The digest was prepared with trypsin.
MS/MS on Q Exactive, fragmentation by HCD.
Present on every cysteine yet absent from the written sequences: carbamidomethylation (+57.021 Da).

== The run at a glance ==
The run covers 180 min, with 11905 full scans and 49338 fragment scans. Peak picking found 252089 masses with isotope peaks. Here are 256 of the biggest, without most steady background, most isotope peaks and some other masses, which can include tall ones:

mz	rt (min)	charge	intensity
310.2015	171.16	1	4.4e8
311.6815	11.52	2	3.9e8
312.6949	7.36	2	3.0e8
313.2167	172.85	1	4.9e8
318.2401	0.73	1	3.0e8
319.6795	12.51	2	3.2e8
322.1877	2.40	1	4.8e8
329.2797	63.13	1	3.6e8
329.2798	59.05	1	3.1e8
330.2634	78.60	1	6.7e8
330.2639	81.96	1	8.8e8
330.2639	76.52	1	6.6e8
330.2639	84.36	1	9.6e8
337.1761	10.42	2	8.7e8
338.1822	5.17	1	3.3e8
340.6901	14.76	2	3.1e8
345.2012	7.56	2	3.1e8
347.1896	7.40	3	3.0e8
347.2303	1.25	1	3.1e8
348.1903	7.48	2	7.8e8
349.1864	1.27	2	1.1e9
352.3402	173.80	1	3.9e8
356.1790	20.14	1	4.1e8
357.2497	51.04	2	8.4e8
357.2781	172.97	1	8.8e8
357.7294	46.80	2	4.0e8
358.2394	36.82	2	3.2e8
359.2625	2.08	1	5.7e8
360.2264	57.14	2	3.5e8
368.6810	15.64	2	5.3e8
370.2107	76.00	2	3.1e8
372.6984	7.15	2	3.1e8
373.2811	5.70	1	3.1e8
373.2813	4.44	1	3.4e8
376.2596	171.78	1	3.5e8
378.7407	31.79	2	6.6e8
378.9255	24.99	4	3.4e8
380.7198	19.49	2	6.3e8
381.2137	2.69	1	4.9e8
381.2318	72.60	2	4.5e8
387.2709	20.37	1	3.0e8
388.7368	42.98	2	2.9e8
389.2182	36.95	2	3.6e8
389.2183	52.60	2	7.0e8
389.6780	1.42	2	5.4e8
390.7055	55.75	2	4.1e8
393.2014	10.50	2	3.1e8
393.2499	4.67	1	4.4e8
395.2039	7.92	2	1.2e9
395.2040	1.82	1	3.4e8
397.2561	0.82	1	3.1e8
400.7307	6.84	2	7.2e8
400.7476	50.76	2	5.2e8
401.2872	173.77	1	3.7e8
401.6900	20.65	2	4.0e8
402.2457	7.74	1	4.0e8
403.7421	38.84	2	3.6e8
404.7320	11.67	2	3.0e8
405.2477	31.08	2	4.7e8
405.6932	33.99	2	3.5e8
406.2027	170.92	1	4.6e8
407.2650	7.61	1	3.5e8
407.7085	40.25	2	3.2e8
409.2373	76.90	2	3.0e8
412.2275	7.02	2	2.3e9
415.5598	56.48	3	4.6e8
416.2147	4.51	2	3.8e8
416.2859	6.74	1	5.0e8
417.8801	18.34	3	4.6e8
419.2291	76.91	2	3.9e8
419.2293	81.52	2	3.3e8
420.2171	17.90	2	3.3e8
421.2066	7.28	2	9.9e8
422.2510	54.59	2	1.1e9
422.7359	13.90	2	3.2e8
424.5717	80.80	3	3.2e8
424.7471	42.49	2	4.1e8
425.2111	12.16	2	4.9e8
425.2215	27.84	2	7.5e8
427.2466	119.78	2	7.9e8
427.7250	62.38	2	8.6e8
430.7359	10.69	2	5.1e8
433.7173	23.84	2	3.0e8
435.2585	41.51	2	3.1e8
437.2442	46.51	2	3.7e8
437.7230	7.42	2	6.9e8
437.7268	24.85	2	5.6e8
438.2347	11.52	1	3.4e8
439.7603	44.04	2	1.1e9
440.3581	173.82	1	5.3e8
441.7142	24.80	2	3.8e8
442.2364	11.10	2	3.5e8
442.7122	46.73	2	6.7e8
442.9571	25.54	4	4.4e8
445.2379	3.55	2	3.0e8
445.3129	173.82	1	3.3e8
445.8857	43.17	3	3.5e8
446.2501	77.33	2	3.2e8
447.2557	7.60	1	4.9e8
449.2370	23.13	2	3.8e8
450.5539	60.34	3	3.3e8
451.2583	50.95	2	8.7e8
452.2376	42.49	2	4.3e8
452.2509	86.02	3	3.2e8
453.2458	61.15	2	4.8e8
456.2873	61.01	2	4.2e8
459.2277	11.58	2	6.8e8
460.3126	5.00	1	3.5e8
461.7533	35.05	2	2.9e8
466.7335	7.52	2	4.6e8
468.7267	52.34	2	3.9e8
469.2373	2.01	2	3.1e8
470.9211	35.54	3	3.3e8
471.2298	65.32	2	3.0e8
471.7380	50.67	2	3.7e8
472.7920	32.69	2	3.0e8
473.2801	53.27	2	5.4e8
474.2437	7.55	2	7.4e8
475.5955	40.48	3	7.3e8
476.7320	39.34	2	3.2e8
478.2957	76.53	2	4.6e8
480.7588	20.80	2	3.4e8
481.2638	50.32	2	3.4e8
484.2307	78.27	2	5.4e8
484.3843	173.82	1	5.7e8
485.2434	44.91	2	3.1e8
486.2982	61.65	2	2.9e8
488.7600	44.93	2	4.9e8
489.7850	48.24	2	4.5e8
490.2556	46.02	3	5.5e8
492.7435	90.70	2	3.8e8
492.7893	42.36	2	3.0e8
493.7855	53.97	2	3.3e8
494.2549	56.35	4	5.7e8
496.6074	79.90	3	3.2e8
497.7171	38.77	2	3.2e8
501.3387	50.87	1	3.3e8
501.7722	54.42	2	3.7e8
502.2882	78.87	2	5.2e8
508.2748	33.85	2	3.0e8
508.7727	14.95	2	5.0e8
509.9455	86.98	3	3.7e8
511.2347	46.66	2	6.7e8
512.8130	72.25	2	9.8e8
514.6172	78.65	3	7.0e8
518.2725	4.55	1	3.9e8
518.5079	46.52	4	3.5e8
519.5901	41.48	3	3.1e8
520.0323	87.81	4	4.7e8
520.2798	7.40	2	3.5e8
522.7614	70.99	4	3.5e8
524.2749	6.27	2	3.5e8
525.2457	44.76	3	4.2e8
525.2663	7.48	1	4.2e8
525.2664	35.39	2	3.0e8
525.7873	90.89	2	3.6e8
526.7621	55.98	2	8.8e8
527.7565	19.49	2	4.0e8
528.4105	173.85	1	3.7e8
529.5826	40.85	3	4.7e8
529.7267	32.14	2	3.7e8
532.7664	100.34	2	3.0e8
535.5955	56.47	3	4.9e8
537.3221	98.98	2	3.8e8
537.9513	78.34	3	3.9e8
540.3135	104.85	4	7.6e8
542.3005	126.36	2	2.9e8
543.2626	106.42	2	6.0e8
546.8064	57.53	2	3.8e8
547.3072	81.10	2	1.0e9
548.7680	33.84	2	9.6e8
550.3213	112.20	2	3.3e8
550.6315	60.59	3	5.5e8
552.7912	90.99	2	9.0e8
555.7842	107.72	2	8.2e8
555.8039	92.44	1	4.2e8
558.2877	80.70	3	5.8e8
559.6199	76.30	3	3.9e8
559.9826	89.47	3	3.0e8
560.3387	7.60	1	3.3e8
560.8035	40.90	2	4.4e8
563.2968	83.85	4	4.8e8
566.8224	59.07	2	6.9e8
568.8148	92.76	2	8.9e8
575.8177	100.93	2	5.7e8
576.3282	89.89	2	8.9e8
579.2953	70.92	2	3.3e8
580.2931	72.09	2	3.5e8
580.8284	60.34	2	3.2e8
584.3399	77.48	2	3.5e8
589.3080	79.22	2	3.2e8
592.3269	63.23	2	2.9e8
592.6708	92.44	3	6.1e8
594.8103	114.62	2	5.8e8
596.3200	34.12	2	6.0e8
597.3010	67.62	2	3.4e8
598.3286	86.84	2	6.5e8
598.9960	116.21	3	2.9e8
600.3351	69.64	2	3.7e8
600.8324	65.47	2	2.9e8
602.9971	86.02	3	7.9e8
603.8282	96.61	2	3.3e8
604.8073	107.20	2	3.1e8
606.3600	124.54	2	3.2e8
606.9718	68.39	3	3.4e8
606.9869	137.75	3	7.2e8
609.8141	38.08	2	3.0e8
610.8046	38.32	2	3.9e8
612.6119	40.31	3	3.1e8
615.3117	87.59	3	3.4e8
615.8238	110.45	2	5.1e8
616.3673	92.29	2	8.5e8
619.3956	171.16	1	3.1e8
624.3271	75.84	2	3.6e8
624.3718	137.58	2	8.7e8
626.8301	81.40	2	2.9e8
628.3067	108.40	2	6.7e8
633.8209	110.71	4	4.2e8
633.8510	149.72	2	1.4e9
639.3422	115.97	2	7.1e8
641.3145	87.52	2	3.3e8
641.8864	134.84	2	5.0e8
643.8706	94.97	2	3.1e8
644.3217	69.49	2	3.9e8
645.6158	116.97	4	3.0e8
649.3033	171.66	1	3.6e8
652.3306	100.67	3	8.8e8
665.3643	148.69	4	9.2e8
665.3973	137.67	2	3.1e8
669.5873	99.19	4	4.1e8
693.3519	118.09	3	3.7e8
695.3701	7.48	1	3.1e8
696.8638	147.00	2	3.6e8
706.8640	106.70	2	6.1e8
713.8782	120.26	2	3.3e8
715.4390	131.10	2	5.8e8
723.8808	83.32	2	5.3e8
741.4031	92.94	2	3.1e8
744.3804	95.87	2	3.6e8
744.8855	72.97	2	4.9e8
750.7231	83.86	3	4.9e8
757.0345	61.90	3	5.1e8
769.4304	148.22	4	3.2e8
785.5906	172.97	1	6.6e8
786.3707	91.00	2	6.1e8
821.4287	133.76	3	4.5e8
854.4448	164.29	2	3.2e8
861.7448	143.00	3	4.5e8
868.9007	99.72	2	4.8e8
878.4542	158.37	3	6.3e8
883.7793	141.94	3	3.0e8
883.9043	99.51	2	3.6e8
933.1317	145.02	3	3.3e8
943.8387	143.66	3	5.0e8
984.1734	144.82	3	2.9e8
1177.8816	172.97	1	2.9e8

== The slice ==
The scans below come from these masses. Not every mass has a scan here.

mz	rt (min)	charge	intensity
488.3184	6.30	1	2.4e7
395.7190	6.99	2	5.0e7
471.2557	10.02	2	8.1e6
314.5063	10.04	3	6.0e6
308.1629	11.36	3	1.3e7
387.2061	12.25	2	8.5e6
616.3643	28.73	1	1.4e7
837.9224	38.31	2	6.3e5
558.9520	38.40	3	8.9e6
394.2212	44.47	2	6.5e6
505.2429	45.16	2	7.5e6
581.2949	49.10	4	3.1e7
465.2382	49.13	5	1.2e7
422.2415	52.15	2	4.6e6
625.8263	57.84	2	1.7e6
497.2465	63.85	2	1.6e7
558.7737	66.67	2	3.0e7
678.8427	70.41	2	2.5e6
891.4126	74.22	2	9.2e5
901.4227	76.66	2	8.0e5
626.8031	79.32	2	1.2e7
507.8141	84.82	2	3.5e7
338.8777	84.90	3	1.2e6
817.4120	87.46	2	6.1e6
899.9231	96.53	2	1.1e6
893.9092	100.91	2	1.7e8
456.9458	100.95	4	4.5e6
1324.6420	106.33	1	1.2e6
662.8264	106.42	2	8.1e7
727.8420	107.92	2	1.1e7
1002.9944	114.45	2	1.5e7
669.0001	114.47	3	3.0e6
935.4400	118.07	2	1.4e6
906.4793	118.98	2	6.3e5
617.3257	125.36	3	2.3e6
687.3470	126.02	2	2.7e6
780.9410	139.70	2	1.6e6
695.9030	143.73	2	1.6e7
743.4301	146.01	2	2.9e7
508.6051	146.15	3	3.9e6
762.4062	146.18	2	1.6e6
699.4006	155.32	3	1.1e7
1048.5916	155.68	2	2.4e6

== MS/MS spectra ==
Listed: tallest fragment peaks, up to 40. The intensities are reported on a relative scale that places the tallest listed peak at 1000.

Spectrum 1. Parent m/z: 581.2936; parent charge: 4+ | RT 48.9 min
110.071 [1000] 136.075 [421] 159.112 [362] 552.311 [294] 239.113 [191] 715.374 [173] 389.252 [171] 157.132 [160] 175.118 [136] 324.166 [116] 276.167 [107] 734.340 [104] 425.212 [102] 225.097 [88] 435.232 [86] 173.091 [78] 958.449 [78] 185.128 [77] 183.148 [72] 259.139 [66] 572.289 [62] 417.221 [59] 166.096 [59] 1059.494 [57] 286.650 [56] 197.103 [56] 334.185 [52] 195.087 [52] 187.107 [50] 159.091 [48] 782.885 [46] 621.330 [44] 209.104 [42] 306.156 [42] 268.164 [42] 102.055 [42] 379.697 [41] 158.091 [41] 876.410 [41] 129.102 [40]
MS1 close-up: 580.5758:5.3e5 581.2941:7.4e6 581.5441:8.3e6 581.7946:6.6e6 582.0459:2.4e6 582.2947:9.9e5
Hits:
1. SVHTPVHPISHATNEYYLTR [0.99]
Peaks accounted for:
102.055: imm E
110.071: imm H
136.075: imm Y
158.091: y1-NH3
159.112: a2
173.091: int AT
175.118: y1
187.107: b2
197.103: int SH-CO
209.104: int HA
225.097: int SH
239.113: int HT
259.139: y2-NH3
276.167: y2
306.156: b3-H2O
324.166: b3
334.185: int PVH
379.697: b7^2
389.252: y3
425.212: b4
435.232: int VHTP
552.311: y4
621.330: b6
715.374: y5
782.885: y13^2
958.449: y7
1059.494: y8

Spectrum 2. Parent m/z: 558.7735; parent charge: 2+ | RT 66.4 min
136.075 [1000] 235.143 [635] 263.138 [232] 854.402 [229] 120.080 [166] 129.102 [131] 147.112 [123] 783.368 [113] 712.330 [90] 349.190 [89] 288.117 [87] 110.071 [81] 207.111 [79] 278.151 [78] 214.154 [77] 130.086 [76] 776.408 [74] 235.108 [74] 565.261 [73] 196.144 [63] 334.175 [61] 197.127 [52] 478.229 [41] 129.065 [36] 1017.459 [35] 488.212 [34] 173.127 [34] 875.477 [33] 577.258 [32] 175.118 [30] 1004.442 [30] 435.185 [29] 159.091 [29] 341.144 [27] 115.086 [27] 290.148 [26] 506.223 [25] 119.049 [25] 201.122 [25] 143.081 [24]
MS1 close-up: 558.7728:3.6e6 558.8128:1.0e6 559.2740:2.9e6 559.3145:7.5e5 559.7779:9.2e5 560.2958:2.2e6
Hits:
1. VYAAFSEAMK [0.95]
Peaks accounted for:
115.086: int AA-CO
120.080: imm F
129.102: y1-H2O
130.086: y1-NH3
136.075: imm Y
143.081: int AA
147.112: y1
207.111: int YA-CO
235.108: int YA
235.143: a2
263.138: b2
278.151: y2
288.117: int SEA
290.148: int AAF
334.175: b3
349.190: y3
435.185: int AFSE
478.229: y4
565.261: y5
712.330: y6
783.368: y7
854.402: y8
1017.459: y9

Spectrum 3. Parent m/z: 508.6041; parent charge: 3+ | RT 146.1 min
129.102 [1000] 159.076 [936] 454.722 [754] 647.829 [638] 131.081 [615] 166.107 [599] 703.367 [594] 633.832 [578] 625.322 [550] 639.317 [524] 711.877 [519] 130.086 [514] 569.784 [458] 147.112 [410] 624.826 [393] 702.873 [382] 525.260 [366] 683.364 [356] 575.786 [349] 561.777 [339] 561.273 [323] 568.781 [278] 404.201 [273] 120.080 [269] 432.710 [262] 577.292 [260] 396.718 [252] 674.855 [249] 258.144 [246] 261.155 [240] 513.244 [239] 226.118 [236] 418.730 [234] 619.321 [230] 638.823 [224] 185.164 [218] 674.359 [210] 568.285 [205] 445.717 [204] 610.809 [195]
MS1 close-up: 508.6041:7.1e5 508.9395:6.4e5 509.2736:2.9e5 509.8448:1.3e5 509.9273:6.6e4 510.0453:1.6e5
Hits:
1. SAVLKIEELNLEK with a calcium ion in place of two protons (+37.947 Da); the site is not settled [0.90]
Peaks accounted for:
129.102: y1-H2O
130.086: y1-NH3
131.081: a2
147.112: y1
159.076: b2
258.144: b3
445.717: b8-H2O^2
454.722: b8^2
513.244: y8^2
568.285: b10^2
568.781: y9-NH3^2
577.292: y9^2
624.826: b11^2
625.322: y10-NH3^2
633.832: y10^2
674.359: y11-H2O^2
674.855: y11-NH3^2
683.364: y11^2

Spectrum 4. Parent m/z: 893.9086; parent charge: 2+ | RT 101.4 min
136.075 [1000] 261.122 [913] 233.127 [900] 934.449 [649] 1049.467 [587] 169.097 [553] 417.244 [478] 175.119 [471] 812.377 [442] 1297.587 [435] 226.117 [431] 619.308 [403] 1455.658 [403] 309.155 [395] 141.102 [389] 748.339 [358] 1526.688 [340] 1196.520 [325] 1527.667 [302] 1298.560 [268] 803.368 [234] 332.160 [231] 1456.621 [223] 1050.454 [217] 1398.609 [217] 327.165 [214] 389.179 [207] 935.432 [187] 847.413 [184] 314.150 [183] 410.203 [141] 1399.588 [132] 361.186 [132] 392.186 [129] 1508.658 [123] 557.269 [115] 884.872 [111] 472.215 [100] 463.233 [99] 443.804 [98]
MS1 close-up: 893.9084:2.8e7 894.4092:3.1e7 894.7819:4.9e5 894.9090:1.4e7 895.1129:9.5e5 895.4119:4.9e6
Hits:
1. YPAGTTFDSVESDLER [0.99]
Peaks accounted for:
136.075: imm Y
141.102: int PA-CO
169.097: int PA
175.119: y1
226.117: int PAG
233.127: a2
261.122: b2
314.150: b3-H2O
327.165: int PAGT
332.160: b3
361.186: a4
389.179: b4
417.244: y3
472.215: b5-H2O
619.308: y5
748.339: y6
803.368: y15-H2O^2
812.377: y15^2
847.413: y7
934.449: y8
1049.467: y9
1297.587: y11
1455.658: y13
1526.688: y14

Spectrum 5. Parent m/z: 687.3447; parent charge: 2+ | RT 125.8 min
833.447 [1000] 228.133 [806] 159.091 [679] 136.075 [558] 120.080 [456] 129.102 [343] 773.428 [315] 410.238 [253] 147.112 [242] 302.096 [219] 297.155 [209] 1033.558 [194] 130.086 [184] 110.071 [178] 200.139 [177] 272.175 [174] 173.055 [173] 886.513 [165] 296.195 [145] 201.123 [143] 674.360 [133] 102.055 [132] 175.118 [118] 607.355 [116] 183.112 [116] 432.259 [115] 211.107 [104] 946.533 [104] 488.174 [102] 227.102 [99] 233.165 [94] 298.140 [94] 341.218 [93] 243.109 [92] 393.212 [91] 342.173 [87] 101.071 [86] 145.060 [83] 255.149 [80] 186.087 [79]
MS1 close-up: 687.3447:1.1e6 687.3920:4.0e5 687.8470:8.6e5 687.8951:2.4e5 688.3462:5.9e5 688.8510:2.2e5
Hits:
1. DGEWIVNQWVK [0.99]
Peaks accounted for:
101.071: imm Q
102.055: imm E
129.102: y1-H2O
130.086: y1-NH3
145.060: a2
147.112: y1
159.091: imm W
173.055: b2
302.096: b3
342.173: int VNQ
432.259: y3
488.174: b4
674.360: y5
773.428: y6
886.513: y7

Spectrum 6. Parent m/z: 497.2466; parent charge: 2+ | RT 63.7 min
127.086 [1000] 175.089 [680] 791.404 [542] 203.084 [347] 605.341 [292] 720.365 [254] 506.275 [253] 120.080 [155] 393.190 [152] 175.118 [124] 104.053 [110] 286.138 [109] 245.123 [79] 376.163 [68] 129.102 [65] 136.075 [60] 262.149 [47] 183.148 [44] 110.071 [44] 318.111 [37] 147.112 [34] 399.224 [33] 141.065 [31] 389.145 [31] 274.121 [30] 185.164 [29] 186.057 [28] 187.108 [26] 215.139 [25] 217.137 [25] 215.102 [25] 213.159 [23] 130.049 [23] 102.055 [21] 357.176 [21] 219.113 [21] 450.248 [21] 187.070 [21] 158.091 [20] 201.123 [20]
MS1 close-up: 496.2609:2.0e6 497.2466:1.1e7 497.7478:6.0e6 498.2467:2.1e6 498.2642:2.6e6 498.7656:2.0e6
Hits:
1. AMADVIMSR [0.99]
Peaks accounted for:
104.053: imm M
158.091: y1-NH3
175.089: a2
175.118: y1
185.164: int VI-CO
187.070: int AD
187.108: int DV-CO
203.084: b2
213.159: int VI
215.102: int DV
245.123: y2-NH3
262.149: y2
274.121: b3
286.138: int ADV
318.111: int MAD
376.163: y3-NH3
389.145: b4
393.190: y3
399.224: int ADVI
506.275: y4
605.341: y5
720.365: y6
791.404: y7

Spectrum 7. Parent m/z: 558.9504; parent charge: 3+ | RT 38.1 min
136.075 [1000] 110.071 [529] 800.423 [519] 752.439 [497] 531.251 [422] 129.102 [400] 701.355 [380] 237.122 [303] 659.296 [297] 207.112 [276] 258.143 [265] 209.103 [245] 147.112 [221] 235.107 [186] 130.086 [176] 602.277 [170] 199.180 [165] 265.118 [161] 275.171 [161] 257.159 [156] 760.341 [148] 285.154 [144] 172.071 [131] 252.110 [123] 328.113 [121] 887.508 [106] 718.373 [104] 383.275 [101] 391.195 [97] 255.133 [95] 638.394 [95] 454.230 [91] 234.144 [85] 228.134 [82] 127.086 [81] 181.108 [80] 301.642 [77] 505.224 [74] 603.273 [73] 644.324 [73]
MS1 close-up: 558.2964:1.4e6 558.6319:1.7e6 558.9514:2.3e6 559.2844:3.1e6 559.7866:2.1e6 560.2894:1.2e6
Hits:
1. IIRPSANYTGPDDQK [0.99]
Peaks accounted for:
129.102: y1-H2O
130.086: y1-NH3
136.075: imm Y
147.112: y1
199.180: a2
237.122: int YT-CO
257.159: y2-H2O
258.143: y2-NH3
265.118: int YT
275.171: y2
301.642: y5^2
328.113: int PDD
383.275: b3
505.224: y4
602.277: y5
638.394: b6
659.296: y6
752.439: b7
760.341: y7

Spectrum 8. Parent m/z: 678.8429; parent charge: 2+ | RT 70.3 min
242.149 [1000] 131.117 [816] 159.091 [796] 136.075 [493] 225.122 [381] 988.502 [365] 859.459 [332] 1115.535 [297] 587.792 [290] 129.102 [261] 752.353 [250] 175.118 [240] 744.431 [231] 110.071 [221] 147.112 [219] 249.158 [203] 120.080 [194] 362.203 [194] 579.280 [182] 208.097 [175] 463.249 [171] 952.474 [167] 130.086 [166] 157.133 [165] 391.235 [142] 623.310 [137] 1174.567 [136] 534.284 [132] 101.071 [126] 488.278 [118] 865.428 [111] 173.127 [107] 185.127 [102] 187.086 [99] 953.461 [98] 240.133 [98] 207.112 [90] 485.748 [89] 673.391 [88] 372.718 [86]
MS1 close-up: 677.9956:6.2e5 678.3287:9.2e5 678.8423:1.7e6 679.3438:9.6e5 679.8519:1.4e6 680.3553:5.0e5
Hits:
1. LQYSLSMATSQK [0.99]
Peaks accounted for:
101.071: imm Q
129.102: y1-H2O
130.086: y1-NH3
136.075: imm Y
147.112: y1
225.122: b2-NH3
242.149: b2
362.203: y3
463.249: y4
534.284: y5
752.353: y7
952.474: y9
1115.535: y10

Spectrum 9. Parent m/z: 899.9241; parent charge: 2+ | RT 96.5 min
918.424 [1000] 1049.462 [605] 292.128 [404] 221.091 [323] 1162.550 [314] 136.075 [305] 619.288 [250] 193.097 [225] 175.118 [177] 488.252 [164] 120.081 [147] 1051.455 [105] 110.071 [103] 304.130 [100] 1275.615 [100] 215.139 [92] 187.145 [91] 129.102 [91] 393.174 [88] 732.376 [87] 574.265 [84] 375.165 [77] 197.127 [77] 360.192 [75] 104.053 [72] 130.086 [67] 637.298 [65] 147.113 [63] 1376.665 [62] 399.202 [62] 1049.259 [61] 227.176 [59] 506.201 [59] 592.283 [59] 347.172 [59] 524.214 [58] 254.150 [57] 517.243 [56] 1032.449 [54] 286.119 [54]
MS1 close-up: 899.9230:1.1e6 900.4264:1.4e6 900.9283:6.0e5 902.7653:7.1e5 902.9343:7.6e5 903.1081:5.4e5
Hits:
1. GYAMTLIMPSNSTQER [0.99]
Peaks accounted for:
104.053: imm M
136.075: imm Y
175.118: y1
187.145: int TL-CO
193.097: a2
197.127: int TL-H2O
215.139: int TL
221.091: b2
227.176: int LI
286.119: int AMT-H2O
292.128: b3
304.130: int AMT
506.201: b5-H2O
524.214: b5
619.288: b6-H2O
637.298: b6
732.376: b7-H2O
918.424: y8
1049.462: y9
1162.550: y10
1376.665: y12

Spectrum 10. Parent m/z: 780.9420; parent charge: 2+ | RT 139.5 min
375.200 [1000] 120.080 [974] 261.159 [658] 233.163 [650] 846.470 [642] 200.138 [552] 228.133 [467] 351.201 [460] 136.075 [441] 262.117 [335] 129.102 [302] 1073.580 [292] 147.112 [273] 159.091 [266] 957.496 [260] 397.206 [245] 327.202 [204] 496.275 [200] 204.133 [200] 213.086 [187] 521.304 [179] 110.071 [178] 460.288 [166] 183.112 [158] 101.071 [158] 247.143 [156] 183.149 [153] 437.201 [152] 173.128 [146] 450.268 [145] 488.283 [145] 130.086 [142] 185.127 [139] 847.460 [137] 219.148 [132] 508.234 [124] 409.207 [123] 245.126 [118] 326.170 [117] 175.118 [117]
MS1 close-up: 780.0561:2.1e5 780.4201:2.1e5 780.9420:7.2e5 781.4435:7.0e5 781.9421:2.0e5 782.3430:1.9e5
Hits:
1. LFNIVQPDIAVFGK [0.99]
Peaks accounted for:
101.071: imm Q
120.080: imm F
129.102: y1-H2O
130.086: y1-NH3
147.112: y1
185.127: int IA
200.138: int NI-CO
204.133: y2
213.086: int PD
219.148: int VF-CO
228.133: int NI
233.163: a2
247.143: int VF
261.159: b2
262.117: int FN
326.170: int PDI
327.202: int NIV
351.201: y3
375.200: b3
397.206: int PDIA
450.268: y4
460.288: a4
488.283: b4
496.275: int PDIAV
521.304: y5
846.470: y8
957.496: y9-NH3

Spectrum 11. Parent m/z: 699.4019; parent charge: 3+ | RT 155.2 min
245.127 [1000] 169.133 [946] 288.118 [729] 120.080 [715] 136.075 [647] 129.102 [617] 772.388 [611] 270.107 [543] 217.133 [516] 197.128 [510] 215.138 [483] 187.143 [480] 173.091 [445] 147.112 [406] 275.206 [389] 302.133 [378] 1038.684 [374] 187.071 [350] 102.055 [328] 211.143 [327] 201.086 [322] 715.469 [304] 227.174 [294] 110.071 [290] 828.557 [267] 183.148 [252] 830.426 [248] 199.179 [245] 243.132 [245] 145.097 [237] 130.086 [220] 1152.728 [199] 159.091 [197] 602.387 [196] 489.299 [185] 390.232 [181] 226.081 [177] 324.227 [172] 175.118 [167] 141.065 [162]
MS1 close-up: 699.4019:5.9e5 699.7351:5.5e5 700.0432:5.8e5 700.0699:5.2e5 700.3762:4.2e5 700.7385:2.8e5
Hits:
1. ADTLTAELENPLILLVDKK [0.99]
Peaks accounted for:
102.055: imm E
129.102: y1-H2O
130.086: y1-NH3
147.112: y1
187.071: b2
270.107: b3-H2O
275.206: y2
288.118: b3
302.133: int TAE
324.227: int PLI
390.232: y3
489.299: y4
602.387: y5
715.469: y6
828.557: y7
1038.684: y9
1152.728: y10

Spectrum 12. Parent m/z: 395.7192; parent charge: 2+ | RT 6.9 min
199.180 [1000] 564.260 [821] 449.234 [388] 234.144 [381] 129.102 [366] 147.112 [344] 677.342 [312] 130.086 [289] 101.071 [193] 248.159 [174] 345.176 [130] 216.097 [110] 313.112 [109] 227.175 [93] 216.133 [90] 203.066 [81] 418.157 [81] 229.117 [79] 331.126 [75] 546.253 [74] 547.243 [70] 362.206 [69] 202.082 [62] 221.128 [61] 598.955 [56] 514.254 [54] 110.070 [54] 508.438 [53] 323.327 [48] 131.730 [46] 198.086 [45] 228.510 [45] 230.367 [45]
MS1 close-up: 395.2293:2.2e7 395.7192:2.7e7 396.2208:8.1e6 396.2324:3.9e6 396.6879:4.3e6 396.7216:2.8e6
Hits:
1. IIDSQSK [0.99]
Peaks accounted for:
101.071: imm Q
129.102: y1-H2O
130.086: y1-NH3
147.112: y1
198.086: int SQ-H2O
199.180: a2
203.066: int DS
216.097: int SQ
216.133: y2-H2O
227.175: b2
229.117: int ID
234.144: y2
313.112: int DSQ-H2O
331.126: int DSQ
345.176: y3-NH3
362.206: y3
418.157: int DSQS
449.234: y4
546.253: y5-H2O
564.260: y5
677.342: y6

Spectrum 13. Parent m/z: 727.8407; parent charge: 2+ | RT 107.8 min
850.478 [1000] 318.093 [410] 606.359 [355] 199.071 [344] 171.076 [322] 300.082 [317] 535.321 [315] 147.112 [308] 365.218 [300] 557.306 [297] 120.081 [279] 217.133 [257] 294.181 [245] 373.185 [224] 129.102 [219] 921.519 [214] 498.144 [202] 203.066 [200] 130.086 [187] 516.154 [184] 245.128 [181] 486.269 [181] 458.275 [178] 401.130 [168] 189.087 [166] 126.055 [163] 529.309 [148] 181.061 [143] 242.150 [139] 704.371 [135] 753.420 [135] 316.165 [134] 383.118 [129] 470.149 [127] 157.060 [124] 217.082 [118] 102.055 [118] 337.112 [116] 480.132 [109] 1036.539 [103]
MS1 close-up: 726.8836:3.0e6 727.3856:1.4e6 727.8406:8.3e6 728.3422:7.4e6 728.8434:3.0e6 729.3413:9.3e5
Hits:
1. ESSDDAPFAGLAFK [0.99]
Peaks accounted for:
102.055: a1
120.081: imm F
129.102: y1-H2O
130.086: y1-NH3
147.112: y1
189.087: a2
199.071: b2-H2O
203.066: int SD
217.082: b2
217.133: int PF-CO
242.150: int AGL
245.128: int PF
294.181: y2
300.082: int SDD-H2O
316.165: int APF
318.093: int SDD
365.218: y3
373.185: int PFAG
401.130: b4-H2O
486.269: int PFAGL
516.154: b5-H2O
535.321: y5
557.306: int PFAGLA
606.359: y6
753.420: y7
850.478: y8
921.519: y9
1036.539: y10

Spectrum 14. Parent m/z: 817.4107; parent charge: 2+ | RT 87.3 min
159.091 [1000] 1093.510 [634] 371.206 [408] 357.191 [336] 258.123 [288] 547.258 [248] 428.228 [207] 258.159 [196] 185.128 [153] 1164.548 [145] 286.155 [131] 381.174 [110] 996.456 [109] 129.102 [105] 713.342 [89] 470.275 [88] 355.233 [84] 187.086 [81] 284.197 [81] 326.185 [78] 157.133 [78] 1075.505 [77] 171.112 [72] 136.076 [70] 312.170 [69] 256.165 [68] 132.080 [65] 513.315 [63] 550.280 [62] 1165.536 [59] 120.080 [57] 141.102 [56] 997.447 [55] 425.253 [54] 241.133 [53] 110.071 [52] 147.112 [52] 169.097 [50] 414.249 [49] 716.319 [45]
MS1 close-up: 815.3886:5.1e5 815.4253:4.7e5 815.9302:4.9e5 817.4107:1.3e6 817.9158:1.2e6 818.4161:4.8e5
Hits:
1. IAWVAPPADYTASSGK [0.99]
Peaks accounted for:
129.102: y1-H2O
136.076: imm Y
141.102: int AP-CO
147.112: y1
157.133: a2
159.091: imm W
169.097: int AP
171.112: int VA
185.128: b2
258.123: int AW
258.159: int WV-CO
286.155: int WV
357.191: int AWV
371.206: b3
381.174: int PPAD
428.228: int AWVA
470.275: b4
547.258: y11^2
550.280: y6
713.342: y7
996.456: y10
1075.505: y11-H2O
1093.510: y11
1164.548: y12

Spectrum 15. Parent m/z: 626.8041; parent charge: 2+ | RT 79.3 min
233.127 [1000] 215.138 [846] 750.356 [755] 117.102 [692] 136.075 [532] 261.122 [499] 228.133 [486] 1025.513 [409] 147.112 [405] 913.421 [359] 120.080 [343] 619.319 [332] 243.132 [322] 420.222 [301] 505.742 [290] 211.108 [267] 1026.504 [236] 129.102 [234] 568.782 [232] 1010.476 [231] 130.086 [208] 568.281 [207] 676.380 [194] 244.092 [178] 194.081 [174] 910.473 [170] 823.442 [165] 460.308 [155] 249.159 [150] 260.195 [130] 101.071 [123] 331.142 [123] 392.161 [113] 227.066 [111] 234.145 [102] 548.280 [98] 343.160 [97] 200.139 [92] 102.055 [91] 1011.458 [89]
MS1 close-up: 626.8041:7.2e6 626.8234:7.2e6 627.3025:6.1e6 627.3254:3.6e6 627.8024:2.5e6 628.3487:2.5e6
Hits:
1. LEPYMAQWSK [0.99]
Peaks accounted for:
101.071: imm Q
102.055: imm E
129.102: y1-H2O
130.086: y1-NH3
136.075: imm Y
147.112: y1
215.138: a2
233.127: int PY-CO
234.145: y2
243.132: b2
261.122: int PY
331.142: int MAQ
392.161: int PYM
420.222: y3
505.742: y8^2
548.280: y4
619.319: y5
750.356: y6
913.421: y7
1010.476: y8
Probably mixed in: VQDSFSESLLK (2+, m/z 626.83): b2 228.133, y2 260.195, b3 343.160, y4 460.308, y6 676.380, y9 1025.513

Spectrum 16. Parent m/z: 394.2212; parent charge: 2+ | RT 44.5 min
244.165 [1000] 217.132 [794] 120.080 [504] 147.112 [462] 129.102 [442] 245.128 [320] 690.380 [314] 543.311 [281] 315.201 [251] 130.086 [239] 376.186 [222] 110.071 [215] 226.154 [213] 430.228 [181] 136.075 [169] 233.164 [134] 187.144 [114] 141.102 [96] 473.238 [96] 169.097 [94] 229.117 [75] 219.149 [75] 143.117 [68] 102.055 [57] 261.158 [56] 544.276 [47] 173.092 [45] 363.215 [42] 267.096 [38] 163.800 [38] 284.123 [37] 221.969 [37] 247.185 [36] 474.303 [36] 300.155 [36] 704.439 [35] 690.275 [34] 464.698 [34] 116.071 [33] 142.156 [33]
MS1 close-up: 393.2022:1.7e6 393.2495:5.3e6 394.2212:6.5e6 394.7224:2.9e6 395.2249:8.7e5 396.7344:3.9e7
Hits:
1. PFIDAPK [0.99]
Peaks accounted for:
120.080: imm F
129.102: y1-H2O
130.086: y1-NH3
141.102: int AP-CO
147.112: y1
169.097: int AP
217.132: a2
226.154: y2-H2O
229.117: int ID
233.164: int FI-CO
244.165: y2
245.128: b2
261.158: int FI
284.123: int DAP
300.155: int IDA
315.201: y3
376.186: int FID
430.228: y4
473.238: b4
543.311: y5
544.276: b5
690.380: y6

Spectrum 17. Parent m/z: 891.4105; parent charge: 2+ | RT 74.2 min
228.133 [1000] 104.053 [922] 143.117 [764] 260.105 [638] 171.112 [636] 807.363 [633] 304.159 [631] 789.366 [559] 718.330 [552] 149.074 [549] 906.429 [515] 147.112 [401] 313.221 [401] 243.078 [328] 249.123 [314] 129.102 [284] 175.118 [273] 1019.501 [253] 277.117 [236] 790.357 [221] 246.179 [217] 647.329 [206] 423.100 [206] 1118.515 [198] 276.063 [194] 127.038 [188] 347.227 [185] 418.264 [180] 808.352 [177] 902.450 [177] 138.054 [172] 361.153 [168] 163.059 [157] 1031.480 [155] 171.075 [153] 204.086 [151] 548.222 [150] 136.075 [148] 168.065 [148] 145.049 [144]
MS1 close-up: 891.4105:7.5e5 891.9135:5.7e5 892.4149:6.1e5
Hits:
1. VAGIDCM[Oxidation]IVCNDATVK [0.99]
Peaks accounted for:
104.053: imm M
129.102: y1-H2O
143.117: a2
147.112: y1
171.112: b2
228.133: b3
246.179: y2
260.105: int VC
276.063: int DC
347.227: y3
418.264: y4
423.100: int DCM[Oxidation]
647.329: y6
807.363: y7
906.429: y8

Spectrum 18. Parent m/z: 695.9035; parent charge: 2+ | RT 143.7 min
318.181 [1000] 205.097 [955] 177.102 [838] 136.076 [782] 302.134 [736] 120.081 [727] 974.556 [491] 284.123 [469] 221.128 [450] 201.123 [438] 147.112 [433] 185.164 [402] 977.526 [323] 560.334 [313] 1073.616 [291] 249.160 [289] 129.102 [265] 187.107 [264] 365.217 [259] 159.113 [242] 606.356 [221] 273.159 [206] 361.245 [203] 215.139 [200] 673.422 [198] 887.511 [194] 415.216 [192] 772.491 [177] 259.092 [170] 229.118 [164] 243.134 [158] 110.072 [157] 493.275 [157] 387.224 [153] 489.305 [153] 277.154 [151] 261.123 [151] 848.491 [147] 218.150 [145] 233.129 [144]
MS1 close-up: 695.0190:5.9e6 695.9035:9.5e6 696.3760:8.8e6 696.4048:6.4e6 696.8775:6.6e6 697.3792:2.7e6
Hits:
1. GFIVSDVLAQTLK [0.99]
Peaks accounted for:
120.081: imm F
129.102: y1-H2O
147.112: y1
159.113: int VS-CO
177.102: a2
187.107: int VS
205.097: b2
215.139: int TL
284.123: int VSD-H2O
302.134: int VSD
318.181: b3
361.245: y3
415.216: int IVSD
489.305: y4
560.334: y5
673.422: y6
772.491: y7
887.511: y8
974.556: y9
1073.616: y10

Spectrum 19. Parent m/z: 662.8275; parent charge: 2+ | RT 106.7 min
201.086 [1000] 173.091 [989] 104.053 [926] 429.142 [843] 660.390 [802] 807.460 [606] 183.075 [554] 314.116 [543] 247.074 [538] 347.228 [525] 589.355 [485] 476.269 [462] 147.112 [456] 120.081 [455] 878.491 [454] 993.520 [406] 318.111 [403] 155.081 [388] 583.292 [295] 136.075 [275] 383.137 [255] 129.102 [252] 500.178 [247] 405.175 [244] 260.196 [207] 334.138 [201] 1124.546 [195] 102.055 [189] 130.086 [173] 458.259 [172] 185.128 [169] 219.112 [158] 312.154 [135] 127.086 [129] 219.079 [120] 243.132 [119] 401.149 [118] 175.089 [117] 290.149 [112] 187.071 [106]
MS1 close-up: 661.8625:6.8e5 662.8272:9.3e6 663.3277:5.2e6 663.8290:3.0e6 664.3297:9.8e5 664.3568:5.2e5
Hits:
1. EAMDAFAIESLK [0.99]
Peaks accounted for:
102.055: a1
104.053: imm M
120.081: imm F
129.102: y1-H2O
130.086: y1-NH3
147.112: y1
173.091: a2
183.075: b2-H2O
185.128: int AI
187.071: int DA
201.086: b2
219.079: int MD-CO
219.112: int AF
243.132: int IE
247.074: int MD
260.196: y2
290.149: int AFA
314.116: b3-H2O
318.111: int AMD
334.138: int DAF
347.228: y3
405.175: int DAFA
429.142: b4-H2O
458.259: y4-H2O
476.269: y4
500.178: b5-H2O
589.355: y5
660.390: y6
807.460: y7
878.491: y8
993.520: y9

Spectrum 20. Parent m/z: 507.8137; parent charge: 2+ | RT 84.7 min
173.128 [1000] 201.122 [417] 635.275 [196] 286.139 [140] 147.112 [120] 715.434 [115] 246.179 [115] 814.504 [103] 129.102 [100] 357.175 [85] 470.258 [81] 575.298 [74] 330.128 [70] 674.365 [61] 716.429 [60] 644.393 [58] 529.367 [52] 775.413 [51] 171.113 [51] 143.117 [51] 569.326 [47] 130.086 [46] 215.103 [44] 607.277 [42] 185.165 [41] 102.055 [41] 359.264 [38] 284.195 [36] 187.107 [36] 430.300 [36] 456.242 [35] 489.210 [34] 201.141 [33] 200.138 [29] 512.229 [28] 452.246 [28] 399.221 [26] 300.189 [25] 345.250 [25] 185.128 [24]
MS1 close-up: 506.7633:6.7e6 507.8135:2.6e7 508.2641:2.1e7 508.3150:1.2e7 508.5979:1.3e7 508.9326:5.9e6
Hits:
1. SLVADVALVK [0.99]
Peaks accounted for:
129.102: y1-H2O
130.086: y1-NH3
143.117: int VA-CO
147.112: y1
171.113: int VA
173.128: a2
185.128: int AL
187.107: int DV-CO
201.122: b2
215.103: int DV
246.179: y2
284.195: int LVA
286.139: int VAD
300.189: b3
357.175: int ADVA
359.264: y3
399.221: int LVAD
430.300: y4
529.367: y5
644.393: y6
715.434: y7
814.504: y8

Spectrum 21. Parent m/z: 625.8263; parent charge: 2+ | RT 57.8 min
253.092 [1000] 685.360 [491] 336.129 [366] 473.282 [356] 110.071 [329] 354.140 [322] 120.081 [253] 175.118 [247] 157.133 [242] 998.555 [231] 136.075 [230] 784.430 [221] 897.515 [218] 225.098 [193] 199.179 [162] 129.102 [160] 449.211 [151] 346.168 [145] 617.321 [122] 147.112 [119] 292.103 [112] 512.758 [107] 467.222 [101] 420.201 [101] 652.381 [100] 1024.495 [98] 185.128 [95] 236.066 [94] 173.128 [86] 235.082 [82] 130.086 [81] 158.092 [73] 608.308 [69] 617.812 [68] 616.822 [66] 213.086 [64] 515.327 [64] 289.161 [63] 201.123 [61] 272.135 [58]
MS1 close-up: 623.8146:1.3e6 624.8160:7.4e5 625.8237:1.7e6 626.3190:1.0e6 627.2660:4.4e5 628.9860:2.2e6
Hits:
1. DHTIVPDAIGGR [0.99]
Peaks accounted for:
110.071: imm H
157.133: int AI-CO
158.092: y1-NH3
175.118: y1
185.128: int AI
213.086: int PD
225.098: a2
235.082: b2-H2O
253.092: b2
272.135: y3-NH3
289.161: y3
336.129: b3-H2O
354.140: b3
449.211: b4-H2O
467.222: b4
473.282: y5
616.822: precursor-H2O^2
685.360: y7
784.430: y8
897.515: y9
998.555: y10

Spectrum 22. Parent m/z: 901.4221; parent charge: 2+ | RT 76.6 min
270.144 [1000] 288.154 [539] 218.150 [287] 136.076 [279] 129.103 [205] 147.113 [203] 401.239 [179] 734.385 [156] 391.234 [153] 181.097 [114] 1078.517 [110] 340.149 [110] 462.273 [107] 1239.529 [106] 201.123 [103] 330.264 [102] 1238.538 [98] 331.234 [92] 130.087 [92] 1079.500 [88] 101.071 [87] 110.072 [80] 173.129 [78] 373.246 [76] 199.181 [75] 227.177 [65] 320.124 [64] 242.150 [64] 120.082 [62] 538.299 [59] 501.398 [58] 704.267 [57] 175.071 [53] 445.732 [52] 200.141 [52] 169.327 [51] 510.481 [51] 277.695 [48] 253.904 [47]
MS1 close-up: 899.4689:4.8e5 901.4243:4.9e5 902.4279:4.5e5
Hits:
1. SSIIYCSEQGSQMLAK [0.99]
Peaks accounted for:
101.071: imm Q
129.103: y1-H2O
130.087: y1-NH3
136.076: imm Y
147.113: y1
175.071: b2
199.181: int II-CO
200.141: y2-H2O
201.123: y2-NH3
218.150: y2
227.177: int II
270.144: b3-H2O
288.154: b3
331.234: y3
373.246: a4
401.239: b4
462.273: y4
734.385: y7
1078.517: y10
1238.538: y11

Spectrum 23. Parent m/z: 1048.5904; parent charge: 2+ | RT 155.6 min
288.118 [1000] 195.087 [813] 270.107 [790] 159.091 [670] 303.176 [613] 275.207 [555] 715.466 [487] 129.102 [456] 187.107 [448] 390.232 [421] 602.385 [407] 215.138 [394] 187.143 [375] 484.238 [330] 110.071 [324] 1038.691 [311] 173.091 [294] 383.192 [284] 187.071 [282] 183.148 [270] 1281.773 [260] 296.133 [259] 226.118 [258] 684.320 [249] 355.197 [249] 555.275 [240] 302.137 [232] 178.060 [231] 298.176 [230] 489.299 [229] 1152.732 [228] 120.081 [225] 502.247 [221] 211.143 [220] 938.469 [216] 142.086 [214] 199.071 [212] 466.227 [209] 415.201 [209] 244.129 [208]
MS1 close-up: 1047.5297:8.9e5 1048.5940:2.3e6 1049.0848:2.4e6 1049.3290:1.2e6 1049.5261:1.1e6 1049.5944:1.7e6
Same neutral mass as scan 11, in a different charge state and at about the same time. The peaks in common include that scan's b3, y2, y3, y4, y5, y6, y9 and y10.
Hits:
1. ADTLTAELENPLILLVDKK [0.99]
Peaks accounted for:
129.102: y1-H2O
173.091: int TA
183.148: int PL-CO
187.071: b2
187.143: int TL-CO
211.143: int PL
215.138: int TL
244.129: int DK
270.107: b3-H2O
275.207: y2
288.118: b3
383.192: b4-H2O
390.232: y3
484.238: b5-H2O
489.299: y4
502.247: b5
555.275: b6-H2O
602.385: y5
684.320: b7-H2O
715.466: y6
1038.691: y9
1152.732: y10
1281.773: y11

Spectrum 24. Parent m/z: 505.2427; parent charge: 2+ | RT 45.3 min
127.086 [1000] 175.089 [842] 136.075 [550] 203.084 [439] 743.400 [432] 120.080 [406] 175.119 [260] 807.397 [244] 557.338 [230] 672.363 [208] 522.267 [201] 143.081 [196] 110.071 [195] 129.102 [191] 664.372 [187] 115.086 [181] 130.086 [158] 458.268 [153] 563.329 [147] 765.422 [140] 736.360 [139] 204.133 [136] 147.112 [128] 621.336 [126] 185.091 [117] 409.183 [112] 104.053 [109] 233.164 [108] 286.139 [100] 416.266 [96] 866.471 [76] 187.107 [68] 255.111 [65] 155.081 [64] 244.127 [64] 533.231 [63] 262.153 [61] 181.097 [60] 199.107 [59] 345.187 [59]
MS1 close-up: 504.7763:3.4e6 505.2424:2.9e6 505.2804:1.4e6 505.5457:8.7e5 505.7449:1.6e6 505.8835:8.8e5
Relative to scan 6, this peptide measures about 15.99 Da heavier. The peaks in common include scan 6's b2, y1 and y2. Shifted by that mass: scan 6's y3 to 409.183, y4 to 522.267, y5 to 621.336, y6 to 736.360, y7 to 807.397.
Hits:
1. AMADVIM[Oxidation]SR [0.99]
Peaks accounted for:
104.053: imm M
175.089: a2
175.119: y1
203.084: b2
262.153: y2
286.139: int ADV
345.187: y3-CH4SO
409.183: y3
458.268: y4-CH4SO
522.267: y4
557.338: y5-CH4SO
621.336: y5
672.363: y6-CH4SO
736.360: y6
743.400: y7-CH4SO
807.397: y7
Probably mixed in: AATTTFLQR (2+, m/z 504.78): b2 143.081, b3 244.127, y4 563.329, y5 664.372, y6 765.422, y7 866.471

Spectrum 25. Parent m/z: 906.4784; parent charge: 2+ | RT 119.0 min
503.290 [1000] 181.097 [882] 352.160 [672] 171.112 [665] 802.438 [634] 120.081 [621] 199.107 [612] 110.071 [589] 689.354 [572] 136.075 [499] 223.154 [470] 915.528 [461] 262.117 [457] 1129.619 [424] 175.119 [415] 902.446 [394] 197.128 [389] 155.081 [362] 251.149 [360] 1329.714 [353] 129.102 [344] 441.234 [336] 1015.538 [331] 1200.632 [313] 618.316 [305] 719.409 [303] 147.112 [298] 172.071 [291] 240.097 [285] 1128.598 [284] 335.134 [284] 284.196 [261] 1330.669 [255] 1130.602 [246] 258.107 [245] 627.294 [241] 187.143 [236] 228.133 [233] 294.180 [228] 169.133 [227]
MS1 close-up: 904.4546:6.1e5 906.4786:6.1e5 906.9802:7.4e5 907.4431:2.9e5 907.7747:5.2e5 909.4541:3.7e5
Hits:
1. GNPTIEADVILADGTIGR [0.99]
Peaks accounted for:
172.071: b2
175.119: y1
352.160: b4-H2O
441.234: int PTIE
503.290: y5
618.316: y6
627.294: int PTIEAD
689.354: y7
802.438: y8
915.528: y9
1129.619: y11

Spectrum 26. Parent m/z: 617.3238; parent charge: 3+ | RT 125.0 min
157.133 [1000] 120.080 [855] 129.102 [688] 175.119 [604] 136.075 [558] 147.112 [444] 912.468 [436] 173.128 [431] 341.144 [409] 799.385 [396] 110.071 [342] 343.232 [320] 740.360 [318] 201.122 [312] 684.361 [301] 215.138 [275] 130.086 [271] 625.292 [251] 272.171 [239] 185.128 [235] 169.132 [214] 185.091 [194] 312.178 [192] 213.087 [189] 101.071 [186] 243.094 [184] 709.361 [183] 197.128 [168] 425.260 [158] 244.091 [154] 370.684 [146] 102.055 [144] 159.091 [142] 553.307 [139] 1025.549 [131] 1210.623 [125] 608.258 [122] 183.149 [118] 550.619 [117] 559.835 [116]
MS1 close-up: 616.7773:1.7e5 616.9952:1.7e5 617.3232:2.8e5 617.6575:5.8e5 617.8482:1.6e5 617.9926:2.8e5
Hits:
1. LSPDQVNAILDMQLHR [0.99]
Peaks accounted for:
101.071: imm Q
110.071: imm H
173.128: a2
175.119: y1
201.122: b2
312.178: y2
341.144: int PDQ
425.260: y3
550.619: y14^3
625.292: int PDQVNA
684.361: y5
799.385: y6
912.468: y7
1025.549: y8
1210.623: y10

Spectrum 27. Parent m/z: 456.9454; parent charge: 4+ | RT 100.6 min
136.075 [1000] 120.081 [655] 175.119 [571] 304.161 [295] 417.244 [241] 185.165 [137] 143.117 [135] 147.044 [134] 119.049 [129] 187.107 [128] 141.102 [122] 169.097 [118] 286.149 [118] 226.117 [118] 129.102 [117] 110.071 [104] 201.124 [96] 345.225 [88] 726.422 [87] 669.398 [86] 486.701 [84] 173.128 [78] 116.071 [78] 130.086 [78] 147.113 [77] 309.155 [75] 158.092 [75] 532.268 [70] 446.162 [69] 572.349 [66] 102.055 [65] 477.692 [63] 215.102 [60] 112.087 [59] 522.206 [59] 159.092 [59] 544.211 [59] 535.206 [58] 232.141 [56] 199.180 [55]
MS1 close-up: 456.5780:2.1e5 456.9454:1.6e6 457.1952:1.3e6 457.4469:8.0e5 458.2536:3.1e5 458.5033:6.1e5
Hits:
1. YPAGTTFDSVESDLER plus a calcium ion in place of two protons (+37.947 Da), site not determined [0.40]
Peaks accounted for:
102.055: imm E
112.087: imm R-NH3
120.081: imm F
136.075: imm Y
141.102: int PA-CO
158.092: y1-NH3
169.097: int PA
175.119: y1
187.107: int SV
226.117: int PAG
286.149: y2-H2O
304.161: y2
417.244: y3
477.692: y8-H2O^2
486.701: y8^2
532.268: y4
535.206: y9-H2O^2
544.211: y9^2

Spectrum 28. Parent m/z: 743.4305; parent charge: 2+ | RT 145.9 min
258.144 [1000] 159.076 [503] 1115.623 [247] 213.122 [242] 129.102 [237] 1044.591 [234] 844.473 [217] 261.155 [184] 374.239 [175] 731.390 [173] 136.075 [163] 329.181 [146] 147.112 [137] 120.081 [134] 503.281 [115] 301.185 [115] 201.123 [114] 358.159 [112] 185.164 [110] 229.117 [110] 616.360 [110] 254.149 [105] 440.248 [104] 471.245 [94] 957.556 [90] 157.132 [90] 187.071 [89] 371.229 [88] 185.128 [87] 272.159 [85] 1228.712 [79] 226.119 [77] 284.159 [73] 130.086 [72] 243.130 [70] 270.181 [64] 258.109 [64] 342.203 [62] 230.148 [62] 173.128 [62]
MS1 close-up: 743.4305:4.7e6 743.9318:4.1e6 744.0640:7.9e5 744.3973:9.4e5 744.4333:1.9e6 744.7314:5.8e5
Relative to scan 3, this peptide measures about 37.94 Da lighter. Recurring here: that scan's b2, b3 and y1.
Hits:
1. SAVLKIEELNLEK [0.99]
Peaks accounted for:
129.102: y1-H2O
130.086: y1-NH3
147.112: y1
159.076: b2
230.148: a3
258.144: b3
371.229: b4
503.281: y4
616.360: y5
1115.623: y9
1228.712: y10

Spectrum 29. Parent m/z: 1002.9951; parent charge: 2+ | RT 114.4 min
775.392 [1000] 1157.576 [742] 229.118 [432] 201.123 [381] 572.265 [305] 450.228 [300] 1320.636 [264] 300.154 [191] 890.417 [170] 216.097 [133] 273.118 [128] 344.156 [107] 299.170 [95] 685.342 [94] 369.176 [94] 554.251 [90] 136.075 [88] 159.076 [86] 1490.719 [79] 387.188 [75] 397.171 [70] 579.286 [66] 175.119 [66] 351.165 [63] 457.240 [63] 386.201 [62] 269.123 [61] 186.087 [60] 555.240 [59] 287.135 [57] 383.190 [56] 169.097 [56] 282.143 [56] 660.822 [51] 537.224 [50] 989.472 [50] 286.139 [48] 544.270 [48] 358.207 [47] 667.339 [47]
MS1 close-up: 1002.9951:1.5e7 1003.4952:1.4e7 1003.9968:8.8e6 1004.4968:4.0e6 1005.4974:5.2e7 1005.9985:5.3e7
Hits:
1. DIASQGIYPAVDPLDSTSR [0.99]
Peaks accounted for:
136.075: imm Y
159.076: int AS
169.097: int PA
175.119: y1
186.087: int QG
201.123: a2
216.097: int SQ
229.118: b2
269.123: int ASQ-H2O
273.118: int SQG
282.143: b3-H2O
286.139: int AVD
287.135: int ASQ
299.170: int QGI
300.154: b3
344.156: int ASQG
369.176: b4-H2O
383.190: int PAVD
386.201: int SQGI
387.188: b4
450.228: y4
544.270: a6
554.251: b6-H2O
555.240: b6-NH3
572.265: b6
579.286: y11^2
660.822: y12^2
667.339: b7-H2O
685.342: b7
775.392: y7
890.417: y8
1157.576: y11
1320.636: y12

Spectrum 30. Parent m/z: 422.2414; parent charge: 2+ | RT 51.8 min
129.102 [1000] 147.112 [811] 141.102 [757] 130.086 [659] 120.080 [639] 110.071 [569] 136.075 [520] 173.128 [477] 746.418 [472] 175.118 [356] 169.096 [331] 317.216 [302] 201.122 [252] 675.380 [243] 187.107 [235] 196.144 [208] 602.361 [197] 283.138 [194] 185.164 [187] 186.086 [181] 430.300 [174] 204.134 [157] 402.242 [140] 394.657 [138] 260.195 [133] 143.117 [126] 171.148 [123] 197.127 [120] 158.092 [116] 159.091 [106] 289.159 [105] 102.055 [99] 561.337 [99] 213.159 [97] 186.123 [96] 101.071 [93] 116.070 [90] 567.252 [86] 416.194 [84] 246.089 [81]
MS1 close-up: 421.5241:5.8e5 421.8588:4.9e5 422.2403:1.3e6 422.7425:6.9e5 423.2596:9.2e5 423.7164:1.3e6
Hits:
1. PANMLGLK [0.99]
Peaks accounted for:
129.102: y1-H2O
130.086: y1-NH3
141.102: a2
147.112: y1
169.096: b2
260.195: y2
283.138: b3
317.216: y3
416.194: int NMLG
430.300: y4
561.337: y5
567.252: b6-NH3
675.380: y6
746.418: y7

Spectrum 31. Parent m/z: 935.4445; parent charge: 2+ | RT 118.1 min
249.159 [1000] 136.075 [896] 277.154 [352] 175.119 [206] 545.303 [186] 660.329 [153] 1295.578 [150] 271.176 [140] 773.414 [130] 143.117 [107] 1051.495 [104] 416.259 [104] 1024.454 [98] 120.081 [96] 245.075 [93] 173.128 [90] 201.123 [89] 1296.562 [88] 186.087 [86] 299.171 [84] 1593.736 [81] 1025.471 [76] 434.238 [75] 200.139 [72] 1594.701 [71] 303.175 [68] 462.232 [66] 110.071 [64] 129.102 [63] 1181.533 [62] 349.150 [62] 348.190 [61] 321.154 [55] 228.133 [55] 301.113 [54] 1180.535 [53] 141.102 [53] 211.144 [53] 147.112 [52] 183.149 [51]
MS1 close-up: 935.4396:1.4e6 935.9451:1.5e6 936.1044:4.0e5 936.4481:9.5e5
Hits:
1. YIAGGIDEDYLDELQR [0.99]
Peaks accounted for:
136.075: imm Y
175.119: y1
186.087: int AGG
228.133: int GGI
245.075: int DE
249.159: a2
277.154: b2
299.171: int IAGG
303.175: y2
348.190: b3
416.259: y3
434.238: a5
462.232: b5
545.303: y4
660.329: y5
773.414: y6
1051.495: y8
1180.535: y9
1181.533: y9 13C
1295.578: y10
1593.736: y14

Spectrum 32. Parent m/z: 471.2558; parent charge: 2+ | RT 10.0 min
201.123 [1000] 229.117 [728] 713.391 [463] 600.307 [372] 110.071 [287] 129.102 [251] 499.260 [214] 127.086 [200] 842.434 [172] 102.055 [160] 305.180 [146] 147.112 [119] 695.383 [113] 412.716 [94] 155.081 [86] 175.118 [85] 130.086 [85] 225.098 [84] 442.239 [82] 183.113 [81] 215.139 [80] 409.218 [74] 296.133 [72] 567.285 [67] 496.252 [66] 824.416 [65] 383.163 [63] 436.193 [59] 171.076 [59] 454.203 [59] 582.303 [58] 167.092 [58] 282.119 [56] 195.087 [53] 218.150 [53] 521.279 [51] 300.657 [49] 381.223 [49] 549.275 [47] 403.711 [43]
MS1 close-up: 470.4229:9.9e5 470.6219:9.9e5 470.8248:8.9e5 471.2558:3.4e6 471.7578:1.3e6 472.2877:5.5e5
Hits:
1. VELTGHSAK [0.99]
Peaks accounted for:
102.055: imm E
110.071: imm H
129.102: y1-H2O
130.086: y1-NH3
147.112: y1
167.092: int GH-CO
195.087: int GH
201.123: a2
215.139: int LT
218.150: y2
225.098: int HS
229.117: b2
282.119: int GHS
296.133: int TGH
300.657: y6^2
305.180: y3
383.163: int TGHS
409.218: int LTGH
412.716: y8-H2O^2
442.239: y4
499.260: y5
600.307: y6
695.383: y7-H2O
713.391: y7
824.416: y8-H2O
842.434: y8

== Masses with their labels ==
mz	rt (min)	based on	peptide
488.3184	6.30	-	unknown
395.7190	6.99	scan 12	IIDSQSK
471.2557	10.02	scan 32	VELTGHSAK
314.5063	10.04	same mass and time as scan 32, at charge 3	VELTGHSAK
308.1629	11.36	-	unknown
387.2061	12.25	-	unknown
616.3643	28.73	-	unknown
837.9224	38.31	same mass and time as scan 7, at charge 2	IIRPSANYTGPDDQK
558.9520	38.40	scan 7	IIRPSANYTGPDDQK
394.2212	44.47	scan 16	PFIDAPK
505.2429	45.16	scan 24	AMADVIM[Oxidation]SR
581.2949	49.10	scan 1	SVHTPVHPISHATNEYYLTR
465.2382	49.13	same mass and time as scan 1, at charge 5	SVHTPVHPISHATNEYYLTR
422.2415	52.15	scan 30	PANMLGLK
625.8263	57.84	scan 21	DHTIVPDAIGGR
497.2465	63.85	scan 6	AMADVIMSR
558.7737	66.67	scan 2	VYAAFSEAMK
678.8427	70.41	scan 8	LQYSLSMATSQK
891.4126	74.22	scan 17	VAGIDCM[Oxidation]IVCNDATVK
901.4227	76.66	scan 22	SSIIYCSEQGSQMLAK
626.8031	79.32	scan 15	LEPYMAQWSK
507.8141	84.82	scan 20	SLVADVALVK
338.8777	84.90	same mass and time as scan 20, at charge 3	SLVADVALVK
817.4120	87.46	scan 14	IAWVAPPADYTASSGK
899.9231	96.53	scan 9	GYAMTLIMPSNSTQER
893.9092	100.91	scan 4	YPAGTTFDSVESDLER
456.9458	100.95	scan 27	YPAGTTFDSVESDLER, carrying a calcium ion in place of two protons (+37.947 Da) at an undetermined site (only a guess)
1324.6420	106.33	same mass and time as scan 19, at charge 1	EAMDAFAIESLK
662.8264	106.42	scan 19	EAMDAFAIESLK
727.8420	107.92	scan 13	ESSDDAPFAGLAFK
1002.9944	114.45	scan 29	DIASQGIYPAVDPLDSTSR
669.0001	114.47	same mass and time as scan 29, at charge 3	DIASQGIYPAVDPLDSTSR
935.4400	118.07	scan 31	YIAGGIDEDYLDELQR
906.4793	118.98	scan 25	GNPTIEADVILADGTIGR
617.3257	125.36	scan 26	LSPDQVNAILDMQLHR
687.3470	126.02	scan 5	DGEWIVNQWVK
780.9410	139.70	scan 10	LFNIVQPDIAVFGK
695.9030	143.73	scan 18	GFIVSDVLAQTLK
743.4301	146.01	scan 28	SAVLKIEELNLEK
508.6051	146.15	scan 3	SAVLKIEELNLEK plus a calcium ion in place of two protons (+37.947 Da), site not determined
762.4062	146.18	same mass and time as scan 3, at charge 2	SAVLKIEELNLEK with a calcium ion in place of two protons (+37.947 Da); the site is not settled
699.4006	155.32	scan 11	ADTLTAELENPLILLVDKK
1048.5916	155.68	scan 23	ADTLTAELENPLILLVDKK